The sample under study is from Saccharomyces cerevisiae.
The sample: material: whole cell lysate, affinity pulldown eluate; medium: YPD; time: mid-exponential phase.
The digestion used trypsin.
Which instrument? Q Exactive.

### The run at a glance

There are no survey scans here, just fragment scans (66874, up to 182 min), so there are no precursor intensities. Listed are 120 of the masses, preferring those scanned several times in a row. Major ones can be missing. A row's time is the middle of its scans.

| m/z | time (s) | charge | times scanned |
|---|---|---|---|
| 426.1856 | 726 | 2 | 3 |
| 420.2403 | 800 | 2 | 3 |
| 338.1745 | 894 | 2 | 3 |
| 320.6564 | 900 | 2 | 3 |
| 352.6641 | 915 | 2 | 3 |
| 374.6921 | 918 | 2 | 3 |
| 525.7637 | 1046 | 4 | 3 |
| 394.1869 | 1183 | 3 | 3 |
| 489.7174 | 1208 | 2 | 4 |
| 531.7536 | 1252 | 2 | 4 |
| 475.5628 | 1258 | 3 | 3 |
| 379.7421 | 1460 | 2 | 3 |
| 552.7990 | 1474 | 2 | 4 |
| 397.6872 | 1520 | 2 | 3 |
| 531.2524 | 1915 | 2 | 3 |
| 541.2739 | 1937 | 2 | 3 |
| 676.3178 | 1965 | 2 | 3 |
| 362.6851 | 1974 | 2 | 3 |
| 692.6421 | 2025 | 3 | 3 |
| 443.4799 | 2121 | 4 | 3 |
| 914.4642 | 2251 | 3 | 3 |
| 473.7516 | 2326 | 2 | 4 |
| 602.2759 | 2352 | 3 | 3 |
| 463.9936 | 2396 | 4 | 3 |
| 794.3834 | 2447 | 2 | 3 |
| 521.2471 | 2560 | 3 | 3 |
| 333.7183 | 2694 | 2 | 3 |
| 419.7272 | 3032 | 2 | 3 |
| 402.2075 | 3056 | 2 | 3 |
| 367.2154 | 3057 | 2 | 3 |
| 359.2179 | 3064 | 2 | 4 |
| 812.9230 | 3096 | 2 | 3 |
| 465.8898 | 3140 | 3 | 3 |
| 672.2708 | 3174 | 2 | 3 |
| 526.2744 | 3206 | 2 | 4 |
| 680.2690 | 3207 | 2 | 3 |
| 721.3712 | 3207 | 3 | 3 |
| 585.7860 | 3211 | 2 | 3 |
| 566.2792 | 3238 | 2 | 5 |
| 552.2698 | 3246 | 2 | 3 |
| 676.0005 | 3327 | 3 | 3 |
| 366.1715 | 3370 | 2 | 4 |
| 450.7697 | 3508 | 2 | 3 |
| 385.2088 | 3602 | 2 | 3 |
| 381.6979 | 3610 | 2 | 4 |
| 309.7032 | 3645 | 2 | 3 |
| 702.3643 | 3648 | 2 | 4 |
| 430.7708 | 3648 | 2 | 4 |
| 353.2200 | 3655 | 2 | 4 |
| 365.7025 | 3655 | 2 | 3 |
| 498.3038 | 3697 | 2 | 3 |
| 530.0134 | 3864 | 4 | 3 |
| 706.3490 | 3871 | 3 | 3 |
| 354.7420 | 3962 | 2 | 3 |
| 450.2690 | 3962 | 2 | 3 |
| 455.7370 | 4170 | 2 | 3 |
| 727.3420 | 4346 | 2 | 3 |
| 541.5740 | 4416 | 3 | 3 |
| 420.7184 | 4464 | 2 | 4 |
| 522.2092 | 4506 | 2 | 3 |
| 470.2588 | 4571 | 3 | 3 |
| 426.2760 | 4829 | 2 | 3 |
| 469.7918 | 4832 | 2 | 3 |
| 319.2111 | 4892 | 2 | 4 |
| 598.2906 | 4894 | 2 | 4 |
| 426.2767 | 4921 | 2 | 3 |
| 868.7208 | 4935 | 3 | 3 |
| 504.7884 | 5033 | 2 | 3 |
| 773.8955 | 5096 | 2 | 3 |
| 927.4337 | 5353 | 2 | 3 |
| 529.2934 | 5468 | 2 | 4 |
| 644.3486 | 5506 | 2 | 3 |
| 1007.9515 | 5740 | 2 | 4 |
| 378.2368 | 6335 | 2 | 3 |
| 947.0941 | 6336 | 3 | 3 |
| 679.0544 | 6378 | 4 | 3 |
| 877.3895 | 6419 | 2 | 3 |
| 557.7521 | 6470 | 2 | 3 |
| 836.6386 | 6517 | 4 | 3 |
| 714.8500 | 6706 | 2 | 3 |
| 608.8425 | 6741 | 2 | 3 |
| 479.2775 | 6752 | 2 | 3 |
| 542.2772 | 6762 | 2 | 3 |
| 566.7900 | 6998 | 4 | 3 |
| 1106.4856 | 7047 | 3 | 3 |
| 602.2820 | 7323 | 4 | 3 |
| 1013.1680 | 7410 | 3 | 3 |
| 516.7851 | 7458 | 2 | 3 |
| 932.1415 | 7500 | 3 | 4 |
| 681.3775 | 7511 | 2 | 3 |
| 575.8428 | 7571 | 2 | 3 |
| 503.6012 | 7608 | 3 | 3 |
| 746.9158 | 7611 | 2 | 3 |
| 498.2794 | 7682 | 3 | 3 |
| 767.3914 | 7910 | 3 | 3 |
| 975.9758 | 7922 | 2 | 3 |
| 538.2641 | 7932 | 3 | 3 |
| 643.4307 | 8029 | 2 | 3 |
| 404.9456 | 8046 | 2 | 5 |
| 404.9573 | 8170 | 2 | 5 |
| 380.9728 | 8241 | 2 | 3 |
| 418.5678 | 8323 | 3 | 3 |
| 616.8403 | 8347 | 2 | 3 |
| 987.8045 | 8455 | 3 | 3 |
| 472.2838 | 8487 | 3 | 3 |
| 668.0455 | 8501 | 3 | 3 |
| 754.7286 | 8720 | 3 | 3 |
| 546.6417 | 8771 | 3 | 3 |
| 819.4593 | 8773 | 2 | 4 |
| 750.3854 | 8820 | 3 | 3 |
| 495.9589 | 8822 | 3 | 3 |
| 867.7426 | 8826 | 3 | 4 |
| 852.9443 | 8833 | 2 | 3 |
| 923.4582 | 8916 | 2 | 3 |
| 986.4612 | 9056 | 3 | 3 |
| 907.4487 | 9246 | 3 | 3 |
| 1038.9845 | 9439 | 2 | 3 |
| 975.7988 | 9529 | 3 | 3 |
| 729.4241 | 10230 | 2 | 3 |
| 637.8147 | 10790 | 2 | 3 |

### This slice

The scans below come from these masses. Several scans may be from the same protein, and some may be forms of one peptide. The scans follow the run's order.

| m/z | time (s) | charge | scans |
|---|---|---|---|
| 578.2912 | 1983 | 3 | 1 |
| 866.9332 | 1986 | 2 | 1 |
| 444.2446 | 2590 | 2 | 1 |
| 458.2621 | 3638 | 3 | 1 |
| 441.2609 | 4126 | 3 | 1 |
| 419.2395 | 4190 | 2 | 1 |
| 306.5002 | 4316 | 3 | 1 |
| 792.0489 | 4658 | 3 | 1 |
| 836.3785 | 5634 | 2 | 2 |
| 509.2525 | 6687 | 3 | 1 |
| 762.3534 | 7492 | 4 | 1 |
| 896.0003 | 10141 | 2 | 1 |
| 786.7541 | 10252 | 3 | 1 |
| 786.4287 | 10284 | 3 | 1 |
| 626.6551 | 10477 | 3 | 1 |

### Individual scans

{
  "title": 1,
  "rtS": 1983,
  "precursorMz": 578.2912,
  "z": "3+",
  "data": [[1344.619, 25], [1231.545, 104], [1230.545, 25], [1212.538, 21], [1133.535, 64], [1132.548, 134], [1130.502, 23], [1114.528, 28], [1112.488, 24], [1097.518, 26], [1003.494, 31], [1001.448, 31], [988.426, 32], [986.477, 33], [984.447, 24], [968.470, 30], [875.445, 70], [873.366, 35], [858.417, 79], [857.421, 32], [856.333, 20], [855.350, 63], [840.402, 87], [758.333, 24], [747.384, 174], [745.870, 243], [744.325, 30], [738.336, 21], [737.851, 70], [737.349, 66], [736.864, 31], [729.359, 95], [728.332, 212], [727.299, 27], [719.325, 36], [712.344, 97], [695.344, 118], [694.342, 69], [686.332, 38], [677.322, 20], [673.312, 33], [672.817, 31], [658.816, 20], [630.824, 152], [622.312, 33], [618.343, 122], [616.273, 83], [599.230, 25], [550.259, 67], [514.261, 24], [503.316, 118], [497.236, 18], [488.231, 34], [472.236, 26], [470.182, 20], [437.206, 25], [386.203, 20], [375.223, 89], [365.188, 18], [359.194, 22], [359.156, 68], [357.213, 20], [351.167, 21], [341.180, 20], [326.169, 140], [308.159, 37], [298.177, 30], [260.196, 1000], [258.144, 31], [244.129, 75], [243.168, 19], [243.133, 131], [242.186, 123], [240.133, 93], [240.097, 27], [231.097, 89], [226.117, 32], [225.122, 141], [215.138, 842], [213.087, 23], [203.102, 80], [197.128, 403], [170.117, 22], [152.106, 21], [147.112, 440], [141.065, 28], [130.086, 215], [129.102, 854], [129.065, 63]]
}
Suggested sequence: ELTEKEQQEDKDLK, probability 99%
From: Serine--tRNA ligase, cytoplasmic (SES1, P07284)
Annotation: 129.102: y1-H2O, 130.086: y1-NH3, 147.112: y1, 203.102: internal-TE-CO, 213.087: internal-TE-H2O, 215.138: a2, 225.122: b2-H2O, 231.097: internal-TE, 240.133: internal-EK-H2O, 242.186: y2-H2O, 243.133: b2, 243.168: y2-NH3, 244.129: internal-DK, 258.144: internal-EK, 260.196: y2, 326.169: b3-H2O, 341.180: internal-TEK-H2O, 357.213: y3-H2O, 359.156: internal-DKD, 359.194: internal-TEK, 365.188: y6-H2O^2+, 375.223: y3, 386.203: internal-KEQ, 472.236: internal-DKDL, 488.231: internal-TEKE, 503.316: y4, 514.261: internal-KEQQ, 618.343: y5, 622.312: y10-NH3^2+, 630.824: y10^2+, 695.344: y11^2+, 712.344: b6-H2O, 728.332: b12-H2O^2+, 736.864: y12-H2O^2+, 745.870: y12^2+, 747.384: y6, 840.402: b7-H2O, 858.417: b7, 875.445: y7, 968.470: b8-H2O, 986.477: b8, 1003.494: y8, 1097.518: b9-H2O, 1114.528: y9-H2O, 1132.548: y9, 1212.538: b10-H2O, 1230.545: b10

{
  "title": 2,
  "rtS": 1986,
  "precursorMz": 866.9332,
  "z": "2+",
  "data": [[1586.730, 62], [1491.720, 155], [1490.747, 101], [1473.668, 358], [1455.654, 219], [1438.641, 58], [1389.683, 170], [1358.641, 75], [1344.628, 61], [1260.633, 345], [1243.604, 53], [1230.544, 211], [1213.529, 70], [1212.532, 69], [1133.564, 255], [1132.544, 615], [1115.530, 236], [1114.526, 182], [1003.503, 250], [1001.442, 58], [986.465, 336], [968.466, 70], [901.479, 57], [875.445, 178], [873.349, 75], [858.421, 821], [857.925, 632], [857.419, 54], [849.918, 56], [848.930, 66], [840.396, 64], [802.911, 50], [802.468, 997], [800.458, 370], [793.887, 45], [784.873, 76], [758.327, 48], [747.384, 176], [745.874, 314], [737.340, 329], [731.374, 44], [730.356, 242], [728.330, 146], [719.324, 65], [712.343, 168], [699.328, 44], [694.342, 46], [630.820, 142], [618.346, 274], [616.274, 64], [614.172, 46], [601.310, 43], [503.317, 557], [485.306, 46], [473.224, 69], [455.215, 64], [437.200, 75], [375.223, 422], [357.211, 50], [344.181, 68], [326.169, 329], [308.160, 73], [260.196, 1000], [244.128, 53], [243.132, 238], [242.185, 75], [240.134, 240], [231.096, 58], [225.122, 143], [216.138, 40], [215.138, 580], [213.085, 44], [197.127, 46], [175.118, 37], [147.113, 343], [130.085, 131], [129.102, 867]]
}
Same neutral mass as scan 1, at another charge and at about the same time. Recurring here: scan 1's y4, y5, y6, y7, y8, y9, y10^2+ and y12^2+.
Suggested sequence: ELTEKEQQEDKDLK, probability 99%
From: Serine--tRNA ligase, cytoplasmic (SES1, P07284)
Annotation: 129.102: y1-H2O, 130.085: y1-NH3, 147.113: y1, 213.085: internal-TE-H2O, 215.138: a2, 225.122: b2-H2O, 231.096: internal-TE, 242.185: y2-H2O, 243.132: b2, 244.128: internal-DK, 260.196: y2, 326.169: b3-H2O, 344.181: b3, 357.211: y3-H2O, 375.223: y3, 455.215: b4-H2O, 473.224: b4, 485.306: y4-H2O, 503.317: y4, 601.310: b5, 618.346: y5, 630.820: y10^2+, 712.343: b6-H2O, 728.330: b12-H2O^2+, 730.356: b6, 737.340: b12^2+, 745.874: y12^2+, 747.384: y6, 784.873: b13-H2O^2+, 793.887: b13^2+, 840.396: b7-H2O, 857.419: y7-H2O, 857.925: p-H2O^2+, 858.421: b7, 875.445: y7, 968.466: b8-H2O, 986.465: b8, 1003.503: y8, 1114.526: y9-H2O, 1115.530: b9, 1132.544: y9, 1212.532: b10-H2O, 1213.529: b10-NH3, 1230.544: b10, 1243.604: y10-NH3, 1260.633: y10, 1358.641: b11, 1389.683: y11, 1455.654: b12-H2O, 1473.668: b12, 1490.747: y12, 1586.730: b13

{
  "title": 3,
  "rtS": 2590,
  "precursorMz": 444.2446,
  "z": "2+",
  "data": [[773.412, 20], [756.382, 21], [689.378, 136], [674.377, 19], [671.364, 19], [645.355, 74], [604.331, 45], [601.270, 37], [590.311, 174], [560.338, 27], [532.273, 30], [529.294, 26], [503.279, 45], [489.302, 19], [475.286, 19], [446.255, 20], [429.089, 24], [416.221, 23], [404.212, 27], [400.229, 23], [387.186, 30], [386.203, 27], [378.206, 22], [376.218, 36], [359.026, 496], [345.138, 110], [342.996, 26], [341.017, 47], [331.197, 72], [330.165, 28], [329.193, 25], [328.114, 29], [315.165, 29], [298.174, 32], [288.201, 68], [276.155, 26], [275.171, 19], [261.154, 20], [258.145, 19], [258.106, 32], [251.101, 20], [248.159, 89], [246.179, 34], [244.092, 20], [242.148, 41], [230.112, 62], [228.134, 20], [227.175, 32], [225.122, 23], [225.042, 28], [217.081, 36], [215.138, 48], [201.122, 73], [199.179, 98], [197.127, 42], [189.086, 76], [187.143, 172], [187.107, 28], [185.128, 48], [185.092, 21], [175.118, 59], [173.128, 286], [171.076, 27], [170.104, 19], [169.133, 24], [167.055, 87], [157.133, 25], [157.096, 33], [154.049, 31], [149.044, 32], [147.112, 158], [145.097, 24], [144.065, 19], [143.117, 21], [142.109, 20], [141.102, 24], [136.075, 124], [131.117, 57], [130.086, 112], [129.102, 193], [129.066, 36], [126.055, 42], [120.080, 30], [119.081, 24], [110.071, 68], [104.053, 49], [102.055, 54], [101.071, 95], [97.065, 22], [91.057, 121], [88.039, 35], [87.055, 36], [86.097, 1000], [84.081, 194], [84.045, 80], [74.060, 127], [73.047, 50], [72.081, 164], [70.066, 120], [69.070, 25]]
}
Suggested sequence: TPVSASPTK, probability 98%
From: Transcriptional repressor XBP1 (XBP1, P40489)
Annotation: 70.066: Imm-P, 72.081: Imm-V, 74.060: a1, 84.081: Imm-K-NH3, 129.102: y1-H2O, 130.086: y1-NH3, 147.112: y1, 248.159: y2, 298.174: b3, 503.279: y5, 590.311: y6, 671.364: y7-H2O, 689.378: y7

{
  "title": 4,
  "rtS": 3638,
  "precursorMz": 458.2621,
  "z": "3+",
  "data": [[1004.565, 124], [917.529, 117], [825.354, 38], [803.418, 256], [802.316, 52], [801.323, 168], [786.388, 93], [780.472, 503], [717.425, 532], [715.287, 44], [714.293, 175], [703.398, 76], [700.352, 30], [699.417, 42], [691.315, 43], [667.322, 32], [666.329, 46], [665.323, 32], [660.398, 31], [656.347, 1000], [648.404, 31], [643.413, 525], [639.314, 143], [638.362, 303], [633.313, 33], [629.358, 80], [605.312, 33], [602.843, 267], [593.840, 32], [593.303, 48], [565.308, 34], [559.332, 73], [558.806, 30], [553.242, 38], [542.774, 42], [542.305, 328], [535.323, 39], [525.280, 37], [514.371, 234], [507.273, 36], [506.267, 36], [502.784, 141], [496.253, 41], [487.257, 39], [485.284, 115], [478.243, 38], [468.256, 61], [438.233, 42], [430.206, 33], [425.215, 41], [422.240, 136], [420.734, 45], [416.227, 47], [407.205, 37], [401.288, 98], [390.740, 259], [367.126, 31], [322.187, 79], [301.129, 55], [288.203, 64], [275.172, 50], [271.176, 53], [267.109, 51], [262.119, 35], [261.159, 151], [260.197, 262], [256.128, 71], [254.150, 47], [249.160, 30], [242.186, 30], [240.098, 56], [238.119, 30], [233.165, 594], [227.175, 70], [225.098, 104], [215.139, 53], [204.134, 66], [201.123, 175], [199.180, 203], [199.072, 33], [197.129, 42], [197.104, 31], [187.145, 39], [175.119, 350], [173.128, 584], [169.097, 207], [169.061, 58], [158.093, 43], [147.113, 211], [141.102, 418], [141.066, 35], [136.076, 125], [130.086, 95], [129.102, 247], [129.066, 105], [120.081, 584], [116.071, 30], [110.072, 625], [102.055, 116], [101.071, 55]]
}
Suggested sequence: PASLSHHEILLR, probability 99%
From: Serine--tRNA ligase, cytoplasmic (SES1, P07284)
Annotation: 102.055: Imm-E, 110.072: Imm-H, 141.102: a2, 158.093: y1-NH3, 169.097: b2, 175.119: y1, 238.119: b3-H2O, 256.128: b3, 271.176: y2-NH3, 288.203: y2, 390.740: y6^2+, 401.288: y3, 425.215: internal-SLSH, 430.206: b8^2+, 438.233: b5-H2O, 502.784: y8^2+, 514.371: y4, 559.332: y9^2+, 565.308: a6, 593.303: b6, 593.840: y10-H2O^2+, 602.843: y10^2+, 629.358: y11-H2O^2+, 638.362: y11^2+, 643.413: y5, 780.472: y6, 917.529: y7, 1004.565: y8

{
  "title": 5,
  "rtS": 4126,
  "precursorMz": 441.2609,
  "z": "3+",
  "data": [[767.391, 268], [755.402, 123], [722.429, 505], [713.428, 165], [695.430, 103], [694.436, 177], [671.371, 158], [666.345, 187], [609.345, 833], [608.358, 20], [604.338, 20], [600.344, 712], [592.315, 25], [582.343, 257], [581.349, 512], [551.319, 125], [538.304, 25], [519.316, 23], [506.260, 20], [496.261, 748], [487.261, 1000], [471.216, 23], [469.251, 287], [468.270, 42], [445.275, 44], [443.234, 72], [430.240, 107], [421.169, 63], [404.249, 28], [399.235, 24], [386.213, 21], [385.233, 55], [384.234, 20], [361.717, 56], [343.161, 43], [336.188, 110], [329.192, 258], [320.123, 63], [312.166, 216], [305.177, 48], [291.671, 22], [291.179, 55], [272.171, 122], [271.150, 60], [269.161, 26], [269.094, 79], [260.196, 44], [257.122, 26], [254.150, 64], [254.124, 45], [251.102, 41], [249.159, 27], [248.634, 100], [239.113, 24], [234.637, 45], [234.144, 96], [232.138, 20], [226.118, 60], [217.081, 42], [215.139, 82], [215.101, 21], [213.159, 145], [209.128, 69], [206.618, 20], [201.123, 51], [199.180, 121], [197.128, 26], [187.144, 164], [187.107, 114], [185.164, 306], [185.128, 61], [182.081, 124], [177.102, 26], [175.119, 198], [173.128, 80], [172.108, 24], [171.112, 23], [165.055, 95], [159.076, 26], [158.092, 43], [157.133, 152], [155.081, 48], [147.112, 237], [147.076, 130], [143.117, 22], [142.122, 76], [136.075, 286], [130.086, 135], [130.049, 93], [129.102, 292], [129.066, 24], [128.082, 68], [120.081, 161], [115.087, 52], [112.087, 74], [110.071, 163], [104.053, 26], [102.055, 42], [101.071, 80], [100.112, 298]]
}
Suggested sequence: NRPQILIGTPGR, probability 99%
From: ATP-dependent rRNA helicase SPB4 (SPB4, P25808)
Annotation: 101.071: Imm-Q, 112.087: Imm-R-NH3, 143.117: internal-IG-CO, 155.081: internal-PG, 158.092: y1-NH3, 159.076: internal-GT, 171.112: internal-IG, 175.119: y1, 206.618: y4-H2O^2+, 226.118: internal-PQ, 232.138: y2, 248.634: b4^2+, 254.124: b2-NH3, 271.150: b2, 291.671: y6-H2O^2+, 305.177: b5^2+, 312.166: y3-NH3, 329.192: y3, 361.717: b6^2+, 430.240: y4, 469.251: y5-H2O, 487.261: y5, 496.261: b4, 581.349: a5, 592.315: b5-NH3, 600.344: y6, 609.345: b5, 694.436: a6, 713.428: y7, 722.429: b6

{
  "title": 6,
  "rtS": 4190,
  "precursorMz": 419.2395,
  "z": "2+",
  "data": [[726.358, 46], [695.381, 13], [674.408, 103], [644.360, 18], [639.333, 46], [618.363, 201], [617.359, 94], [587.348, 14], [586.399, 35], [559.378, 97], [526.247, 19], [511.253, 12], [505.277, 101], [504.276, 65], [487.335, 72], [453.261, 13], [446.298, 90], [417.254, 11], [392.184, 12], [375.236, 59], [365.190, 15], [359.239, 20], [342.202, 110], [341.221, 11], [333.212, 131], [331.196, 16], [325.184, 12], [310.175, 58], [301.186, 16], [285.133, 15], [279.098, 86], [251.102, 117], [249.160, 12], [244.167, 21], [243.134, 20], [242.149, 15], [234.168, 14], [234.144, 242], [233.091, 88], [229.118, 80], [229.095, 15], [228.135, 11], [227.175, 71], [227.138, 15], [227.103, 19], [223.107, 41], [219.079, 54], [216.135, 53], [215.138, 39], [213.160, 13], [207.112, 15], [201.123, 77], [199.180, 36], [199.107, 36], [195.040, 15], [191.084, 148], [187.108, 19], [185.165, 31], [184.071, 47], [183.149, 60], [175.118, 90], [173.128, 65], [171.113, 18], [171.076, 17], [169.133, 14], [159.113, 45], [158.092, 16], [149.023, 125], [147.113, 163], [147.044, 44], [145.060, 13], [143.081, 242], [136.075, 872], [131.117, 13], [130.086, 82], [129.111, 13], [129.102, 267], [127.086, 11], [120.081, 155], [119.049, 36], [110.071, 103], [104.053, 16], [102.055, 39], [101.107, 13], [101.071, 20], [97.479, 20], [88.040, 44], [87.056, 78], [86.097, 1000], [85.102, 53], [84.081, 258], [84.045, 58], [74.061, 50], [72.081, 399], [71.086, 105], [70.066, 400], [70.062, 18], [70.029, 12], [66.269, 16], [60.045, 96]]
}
Suggested sequence: YDILVSK, probability 99%
From: Importin alpha re-exporter (CSE1, P33307)
Annotation: 60.045: Imm-S, 72.081: Imm-V, 84.081: Imm-K-NH3, 86.097: Imm-L/I, 88.040: Imm-D, 101.107: Imm-K, 129.102: y1-H2O, 130.086: y1-NH3, 136.075: Imm-Y, 147.113: y1, 159.113: internal-VS-CO, 185.165: internal-LV-CO, 187.108: internal-VS, 199.180: internal-IL-CO, 201.123: internal-DI-CO, 213.160: internal-LV, 215.138: y4-NH3^2+, 216.135: y2-H2O, 227.175: internal-IL, 229.118: internal-DI, 234.144: y2, 251.102: a2, 279.098: b2, 333.212: y3, 342.202: internal-DIL, 392.184: b3, 446.298: y4, 559.378: y5, 674.408: y6

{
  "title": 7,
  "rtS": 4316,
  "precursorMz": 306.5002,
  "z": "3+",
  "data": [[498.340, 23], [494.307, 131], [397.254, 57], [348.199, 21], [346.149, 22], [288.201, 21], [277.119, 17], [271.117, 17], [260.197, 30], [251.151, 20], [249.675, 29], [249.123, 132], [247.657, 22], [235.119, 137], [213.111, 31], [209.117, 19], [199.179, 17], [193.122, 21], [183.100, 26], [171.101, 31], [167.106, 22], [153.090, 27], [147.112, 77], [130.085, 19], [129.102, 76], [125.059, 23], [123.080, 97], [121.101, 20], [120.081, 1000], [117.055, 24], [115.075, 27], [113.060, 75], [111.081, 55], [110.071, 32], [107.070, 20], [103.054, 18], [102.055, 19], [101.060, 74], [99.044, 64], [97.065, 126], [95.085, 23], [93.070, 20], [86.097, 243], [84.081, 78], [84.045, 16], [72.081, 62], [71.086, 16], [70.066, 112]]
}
Suggested sequence: FFEPHLK, probability 95%
From: FKBP12-associated protein 1 (FAP1, P53971)
Annotation: 70.066: Imm-P, 84.045: Imm-E-H2O, 84.081: Imm-K-NH3, 86.097: Imm-L/I, 102.055: Imm-E, 110.071: Imm-H, 120.081: Imm-F, 129.102: y1-H2O, 130.085: y1-NH3, 147.112: y1, 235.119: internal-PH, 247.657: y4^2+, 249.123: internal-FE-CO, 251.151: internal-HL, 260.197: y2, 277.119: internal-FE, 348.199: internal-PHL, 397.254: y3, 494.307: y4

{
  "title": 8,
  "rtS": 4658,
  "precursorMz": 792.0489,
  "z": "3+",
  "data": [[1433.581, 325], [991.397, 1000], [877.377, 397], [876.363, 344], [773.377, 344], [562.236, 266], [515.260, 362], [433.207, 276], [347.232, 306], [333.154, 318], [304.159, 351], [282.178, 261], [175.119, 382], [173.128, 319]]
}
Suggested sequence: KAIEEELKAEELDENAEEER, probability 90%
From: ATP-dependent rRNA helicase SPB4 (SPB4, P25808)
Annotation: 175.119: y1, 304.159: y2, 433.207: y3, 562.236: y4, 876.363: y7, 991.397: y8, 1433.581: y12

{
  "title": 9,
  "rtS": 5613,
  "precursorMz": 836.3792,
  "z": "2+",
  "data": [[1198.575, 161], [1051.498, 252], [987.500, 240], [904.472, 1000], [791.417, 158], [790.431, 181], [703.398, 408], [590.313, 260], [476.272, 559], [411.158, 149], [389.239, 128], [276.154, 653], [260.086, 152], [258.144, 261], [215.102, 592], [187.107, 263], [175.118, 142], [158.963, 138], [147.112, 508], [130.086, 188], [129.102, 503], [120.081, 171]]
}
Suggested sequence: VDSDGFM[Oxidation]NSLNSIEK, probability 99%
From: Acyl-protein thioesterase 1 (YLR118C, Q12354)
Annotation: 120.081: Imm-F, 129.102: y1-H2O, 130.086: y1-NH3, 147.112: y1, 187.107: a2, 215.102: b2, 258.144: y2-H2O, 260.086: internal-SDG, 276.154: y2, 389.239: y3, 476.272: y4, 590.313: y5, 703.398: y6, 790.431: y7, 904.472: y8, 1051.498: y9, 1198.575: y10

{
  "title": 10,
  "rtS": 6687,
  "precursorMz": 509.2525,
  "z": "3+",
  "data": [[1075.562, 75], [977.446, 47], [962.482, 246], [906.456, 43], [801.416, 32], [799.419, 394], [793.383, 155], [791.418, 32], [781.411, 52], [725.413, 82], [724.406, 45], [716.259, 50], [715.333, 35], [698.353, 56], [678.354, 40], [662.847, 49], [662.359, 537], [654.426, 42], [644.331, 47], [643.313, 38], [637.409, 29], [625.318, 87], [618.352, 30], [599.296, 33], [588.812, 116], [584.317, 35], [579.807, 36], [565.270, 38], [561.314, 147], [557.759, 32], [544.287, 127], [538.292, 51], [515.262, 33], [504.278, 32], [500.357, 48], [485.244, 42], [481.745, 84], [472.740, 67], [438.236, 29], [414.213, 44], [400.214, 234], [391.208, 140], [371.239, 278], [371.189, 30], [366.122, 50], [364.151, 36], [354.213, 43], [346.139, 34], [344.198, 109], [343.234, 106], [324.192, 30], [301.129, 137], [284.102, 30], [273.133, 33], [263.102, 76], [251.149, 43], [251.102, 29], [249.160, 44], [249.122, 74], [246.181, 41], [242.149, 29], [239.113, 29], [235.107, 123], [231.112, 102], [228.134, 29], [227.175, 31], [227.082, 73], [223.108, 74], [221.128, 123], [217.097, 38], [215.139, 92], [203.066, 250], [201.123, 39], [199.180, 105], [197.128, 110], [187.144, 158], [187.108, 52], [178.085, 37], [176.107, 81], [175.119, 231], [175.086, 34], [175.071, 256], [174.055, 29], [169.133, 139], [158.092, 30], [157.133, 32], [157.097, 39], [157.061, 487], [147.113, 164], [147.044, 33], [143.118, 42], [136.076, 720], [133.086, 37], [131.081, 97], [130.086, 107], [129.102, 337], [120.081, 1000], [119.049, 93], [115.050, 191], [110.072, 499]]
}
Suggested sequence: none found

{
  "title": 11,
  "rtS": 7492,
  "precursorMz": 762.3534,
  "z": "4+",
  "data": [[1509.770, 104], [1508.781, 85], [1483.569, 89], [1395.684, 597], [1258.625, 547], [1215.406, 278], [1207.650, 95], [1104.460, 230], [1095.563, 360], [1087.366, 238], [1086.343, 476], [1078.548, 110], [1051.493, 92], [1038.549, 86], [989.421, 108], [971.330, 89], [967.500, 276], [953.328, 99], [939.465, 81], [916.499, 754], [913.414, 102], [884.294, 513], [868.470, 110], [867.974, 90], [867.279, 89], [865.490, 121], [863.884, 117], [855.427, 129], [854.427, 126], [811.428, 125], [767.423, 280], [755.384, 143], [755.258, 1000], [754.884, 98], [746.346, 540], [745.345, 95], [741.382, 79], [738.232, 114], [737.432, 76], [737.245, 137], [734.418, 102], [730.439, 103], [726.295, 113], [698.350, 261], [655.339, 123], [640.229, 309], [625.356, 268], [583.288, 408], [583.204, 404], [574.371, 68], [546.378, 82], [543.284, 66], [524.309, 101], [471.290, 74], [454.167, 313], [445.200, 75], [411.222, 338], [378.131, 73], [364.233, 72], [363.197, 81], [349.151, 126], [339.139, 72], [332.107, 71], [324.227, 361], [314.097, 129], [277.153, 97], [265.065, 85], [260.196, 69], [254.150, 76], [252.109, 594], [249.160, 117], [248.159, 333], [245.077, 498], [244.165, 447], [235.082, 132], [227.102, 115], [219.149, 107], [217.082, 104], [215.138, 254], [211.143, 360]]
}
Suggested sequence: NHSDEGDESDEPILLHYQLNDTLYTK, probability 99%
From: Prefoldin subunit 3 (PAC10, P48363)
Annotation: 211.143: internal-PI, 215.138: internal-TL, 217.082: internal-ES, 227.102: internal-EP, 235.082: b2-NH3, 245.077: internal-DE, 248.159: y2, 249.160: internal-LY-CO, 252.109: b2, 277.153: internal-LY, 314.097: internal-SDE-H2O, 324.227: internal-PIL, 332.107: internal-SDE, 339.139: b3, 364.233: internal-LLH, 378.131: b7^2+, 411.222: y3, 454.167: b4, 524.309: y4, 574.371: internal-PILLH, 583.204: b5, 625.356: y5, 640.229: b6, 698.350: y11^2+, 737.245: b7-H2O, 737.432: internal-PILLHY, 738.232: b7-NH3, 754.884: y12^2+, 755.258: b7, 755.384: y12^2+ iso1, 811.428: y13^2+, 854.427: y7, 855.427: y7 iso1, 867.279: b8-NH3, 867.974: y14^2+, 868.470: y14^2+ iso1, 884.294: b8, 916.499: y15^2+, 953.328: b9-H2O, 967.500: y8, 971.330: b9, 1038.549: y17^2+, 1078.548: y9-NH3, 1086.343: b10, 1095.563: y9, 1215.406: b11, 1258.625: y10, 1395.684: y11, 1508.781: y12

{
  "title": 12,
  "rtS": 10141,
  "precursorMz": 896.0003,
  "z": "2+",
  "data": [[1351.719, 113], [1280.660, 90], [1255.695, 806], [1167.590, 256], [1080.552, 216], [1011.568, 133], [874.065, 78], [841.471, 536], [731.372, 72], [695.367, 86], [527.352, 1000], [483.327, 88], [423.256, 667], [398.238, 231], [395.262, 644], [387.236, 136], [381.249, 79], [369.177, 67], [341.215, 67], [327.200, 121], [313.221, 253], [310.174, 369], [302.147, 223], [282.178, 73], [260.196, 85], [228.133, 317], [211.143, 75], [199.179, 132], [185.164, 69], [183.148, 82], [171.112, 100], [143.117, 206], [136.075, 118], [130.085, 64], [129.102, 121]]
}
Suggested sequence: IGGIVALSGFC[Methylthio]SIPGILK, probability 99%
From: Acyl-protein thioesterase 1 (YLR118C, Q12354)
Annotation: 129.102: y1-H2O, 130.085: y1-NH3, 143.117: a2, 171.112: b2, 228.133: b3, 260.196: y2, 313.221: a4, 327.200: internal-GGIV, 341.215: b4, 381.249: internal-IPGI, 527.352: y5, 1080.552: y10, 1167.590: y11, 1280.660: y12, 1351.719: y13

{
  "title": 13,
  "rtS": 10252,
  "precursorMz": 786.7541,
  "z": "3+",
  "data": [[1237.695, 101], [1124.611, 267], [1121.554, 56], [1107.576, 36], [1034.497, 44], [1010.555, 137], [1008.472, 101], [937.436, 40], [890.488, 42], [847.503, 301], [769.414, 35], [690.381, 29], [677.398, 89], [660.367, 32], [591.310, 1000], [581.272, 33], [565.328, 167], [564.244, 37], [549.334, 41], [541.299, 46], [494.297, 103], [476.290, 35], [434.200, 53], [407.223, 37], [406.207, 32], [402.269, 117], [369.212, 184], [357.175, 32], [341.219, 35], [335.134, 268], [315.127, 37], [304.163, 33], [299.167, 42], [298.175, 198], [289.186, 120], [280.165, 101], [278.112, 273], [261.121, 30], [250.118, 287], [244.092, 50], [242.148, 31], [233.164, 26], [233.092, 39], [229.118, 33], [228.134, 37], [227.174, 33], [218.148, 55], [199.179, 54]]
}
Suggested sequence: NYGVFLN[Deamidated]QALINYGLQFLAAK, probability 80% or NYGVFLNQ[Deamidated]ALINYGLQFLAAK, probability 15%
The site of the modification is ambiguous.
From: Serine--tRNA ligase, cytoplasmic (SES1, P07284)
Annotation for the leading candidate: 199.179: internal-LI-CO, 218.148: y2, 227.174: internal-LI, 228.134: internal-IN, 229.118: internal-LN[Deamidated], 242.148: internal-LQ, 244.092: internal-N[Deamidated]Q, 250.118: a2, 278.112: b2, 289.186: y3, 299.167: internal-GLQ, 304.163: internal-GVF, 315.127: internal-N[Deamidated]QA, 335.134: b3, 341.219: internal-LIN, 357.175: internal-LN[Deamidated]Q, 402.269: y4, 406.207: a4, 434.200: b4, 549.334: y5, 564.244: b5-NH3, 581.272: b5, 660.367: y6-NH3, 677.398: y6, 847.503: y8, 937.436: b8, 1008.472: b9, 1010.555: y9, 1107.576: y10-NH3, 1121.554: b10, 1124.611: y10, 1237.695: y11

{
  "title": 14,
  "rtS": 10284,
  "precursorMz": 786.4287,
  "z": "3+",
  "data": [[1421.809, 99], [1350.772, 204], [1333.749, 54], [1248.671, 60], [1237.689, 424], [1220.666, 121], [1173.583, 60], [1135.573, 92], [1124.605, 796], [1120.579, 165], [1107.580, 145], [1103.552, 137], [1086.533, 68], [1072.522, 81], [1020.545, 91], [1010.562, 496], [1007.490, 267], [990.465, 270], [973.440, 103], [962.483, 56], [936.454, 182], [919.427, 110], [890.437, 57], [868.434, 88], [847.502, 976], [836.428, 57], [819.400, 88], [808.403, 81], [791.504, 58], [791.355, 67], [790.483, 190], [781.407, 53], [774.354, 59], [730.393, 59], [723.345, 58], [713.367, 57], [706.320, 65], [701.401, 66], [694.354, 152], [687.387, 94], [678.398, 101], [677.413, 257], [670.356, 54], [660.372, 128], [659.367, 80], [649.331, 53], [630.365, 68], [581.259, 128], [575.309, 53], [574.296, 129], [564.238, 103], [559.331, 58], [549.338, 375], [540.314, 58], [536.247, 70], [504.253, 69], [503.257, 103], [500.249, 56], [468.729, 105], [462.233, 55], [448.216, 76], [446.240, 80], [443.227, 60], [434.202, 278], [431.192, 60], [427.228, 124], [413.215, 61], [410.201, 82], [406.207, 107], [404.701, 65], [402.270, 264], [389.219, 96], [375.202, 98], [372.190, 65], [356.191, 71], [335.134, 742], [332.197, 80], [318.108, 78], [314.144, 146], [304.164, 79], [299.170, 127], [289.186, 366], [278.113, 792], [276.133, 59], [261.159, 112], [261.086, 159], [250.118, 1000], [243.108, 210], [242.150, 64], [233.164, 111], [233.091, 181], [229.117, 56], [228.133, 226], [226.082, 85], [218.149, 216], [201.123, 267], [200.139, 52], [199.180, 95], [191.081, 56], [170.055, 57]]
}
Suggested sequence: NYGVFLNQALINYGLQFLAAK, probability 99%
From: Serine--tRNA ligase, cytoplasmic (SES1, P07284)
Annotation: 200.139: y2-H2O, 201.123: y2-NH3, 218.149: y2, 228.133: internal-LN, 233.164: internal-FL-CO, 242.150: internal-LQ, 243.108: internal-NQ, 250.118: a2, 261.086: b2-NH3, 261.159: internal-FL, 276.133: internal-QF, 278.113: b2, 289.186: y3, 299.170: internal-GLQ, 304.164: internal-GVF, 314.144: internal-NQA, 318.108: b3-NH3, 332.197: internal-FLA, 335.134: b3, 356.191: internal-LNQ, 375.202: internal-FLN, 389.219: internal-LQF, 402.270: y4, 406.207: a4, 427.228: internal-LNQA, 434.202: b4, 446.240: internal-GLQF, 448.216: internal-INYG, 462.233: internal-YGLQ, 503.257: internal-FLNQ, 549.338: y5, 564.238: b5-NH3, 660.372: y6-NH3, 694.354: b6, 790.483: y7, 808.403: b7, 847.502: y8, 919.427: b8-NH3, 936.454: b8, 990.465: b9-NH3, 1007.490: b9, 1010.562: y9, 1103.552: b10-NH3, 1107.580: y10-NH3, 1120.579: b10, 1124.605: y10, 1220.666: y11-NH3, 1237.689: y11, 1333.749: y12-NH3, 1350.772: y12, 1421.809: y13

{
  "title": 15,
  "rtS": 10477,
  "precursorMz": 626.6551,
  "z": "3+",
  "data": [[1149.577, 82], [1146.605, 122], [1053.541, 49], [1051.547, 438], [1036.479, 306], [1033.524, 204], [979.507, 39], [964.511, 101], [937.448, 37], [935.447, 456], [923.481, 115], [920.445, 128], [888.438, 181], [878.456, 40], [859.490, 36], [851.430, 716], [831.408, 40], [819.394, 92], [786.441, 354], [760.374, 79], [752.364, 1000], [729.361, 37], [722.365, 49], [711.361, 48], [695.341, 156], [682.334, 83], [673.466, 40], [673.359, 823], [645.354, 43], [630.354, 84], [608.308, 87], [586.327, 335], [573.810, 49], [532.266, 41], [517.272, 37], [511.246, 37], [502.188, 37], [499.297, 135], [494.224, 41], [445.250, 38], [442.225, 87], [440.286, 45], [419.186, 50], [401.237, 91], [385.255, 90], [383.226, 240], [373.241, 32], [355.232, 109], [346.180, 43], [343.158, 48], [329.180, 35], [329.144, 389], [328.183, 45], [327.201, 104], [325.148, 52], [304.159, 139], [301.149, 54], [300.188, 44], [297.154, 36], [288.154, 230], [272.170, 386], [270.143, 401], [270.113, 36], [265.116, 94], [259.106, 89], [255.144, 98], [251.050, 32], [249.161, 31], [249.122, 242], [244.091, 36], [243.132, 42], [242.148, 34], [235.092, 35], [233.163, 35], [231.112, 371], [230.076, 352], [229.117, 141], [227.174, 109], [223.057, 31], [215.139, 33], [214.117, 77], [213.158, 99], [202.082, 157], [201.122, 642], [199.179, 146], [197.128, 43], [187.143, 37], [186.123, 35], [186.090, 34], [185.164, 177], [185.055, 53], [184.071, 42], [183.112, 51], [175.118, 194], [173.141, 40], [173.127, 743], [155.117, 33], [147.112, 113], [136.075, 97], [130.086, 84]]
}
Suggested sequence: NDVLSSLLTC[Methylthio]LSSNIPR, probability 99%
From: Protein MSN5 (MSN5, P52918)
Annotation: 175.118: y1, 202.082: a2, 230.076: b2, 255.144: y2-NH3, 270.143: internal-LSS-H2O, 272.170: y2, 288.154: internal-LSS, 300.188: internal-VLS, 301.149: a3, 328.183: internal-DVL, 329.144: b3, 385.255: y3, 401.237: internal-LSSL, 442.225: b4, 499.297: y4, 511.246: b5-H2O, 517.272: y14^3+, 586.327: y5, 673.359: y6, 711.361: b7-H2O, 786.441: y7, 935.447: y8, 1036.479: y9, 1149.577: y10

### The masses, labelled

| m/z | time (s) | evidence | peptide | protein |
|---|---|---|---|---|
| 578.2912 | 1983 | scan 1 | ELTEKEQQEDKDLK | SES1 |
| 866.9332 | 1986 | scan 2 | ELTEKEQQEDKDLK | SES1 |
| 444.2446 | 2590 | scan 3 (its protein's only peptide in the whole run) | TPVSASPTK | XBP1 (rests on one peptide) |
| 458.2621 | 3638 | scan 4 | PASLSHHEILLR | SES1 |
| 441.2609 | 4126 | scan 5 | NRPQILIGTPGR | SPB4 |
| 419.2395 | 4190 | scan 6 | YDILVSK | CSE1 |
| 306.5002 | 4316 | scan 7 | FFEPHLK | FAP1 |
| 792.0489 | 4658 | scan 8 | KAIEEELKAEELDENAEEER | SPB4 |
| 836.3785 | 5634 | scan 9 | VDSDGFM[Oxidation]NSLNSIEK | YLR118C |
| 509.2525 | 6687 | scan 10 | unassigned | - |
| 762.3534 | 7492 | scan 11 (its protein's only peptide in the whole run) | NHSDEGDESDEPILLHYQLNDTLYTK | PAC10 (rests on one peptide) |
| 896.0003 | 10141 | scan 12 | IGGIVALSGFC[Methylthio]SIPGILK | YLR118C |
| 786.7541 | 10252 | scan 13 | NYGVFLN[Deamidated]QALINYGLQFLAAK (site uncertain) | SES1 |
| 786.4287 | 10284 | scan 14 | NYGVFLNQALINYGLQFLAAK | SES1 |
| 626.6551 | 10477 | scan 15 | NDVLSSLLTC[Methylthio]LSSNIPR | MSN5 |

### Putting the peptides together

- Scans 1, 2, 4, 13 and 14: 3 peptides of Serine--tRNA ligase, cytoplasmic (SES1, P07284). These scans cover residues 89-102, 149-160 and 182-202 of its 462 residues.
- Scans 5 and 8: 2 peptides of ATP-dependent rRNA helicase SPB4 (SPB4, P25808). These scans cover residues 140-151 and 558-577 of its 606 residues.
- Scans 9 and 12: 2 peptides of Acyl-protein thioesterase 1 (YLR118C, Q12354). These scans cover residues 84-98 and 136-153 of its 227 residues.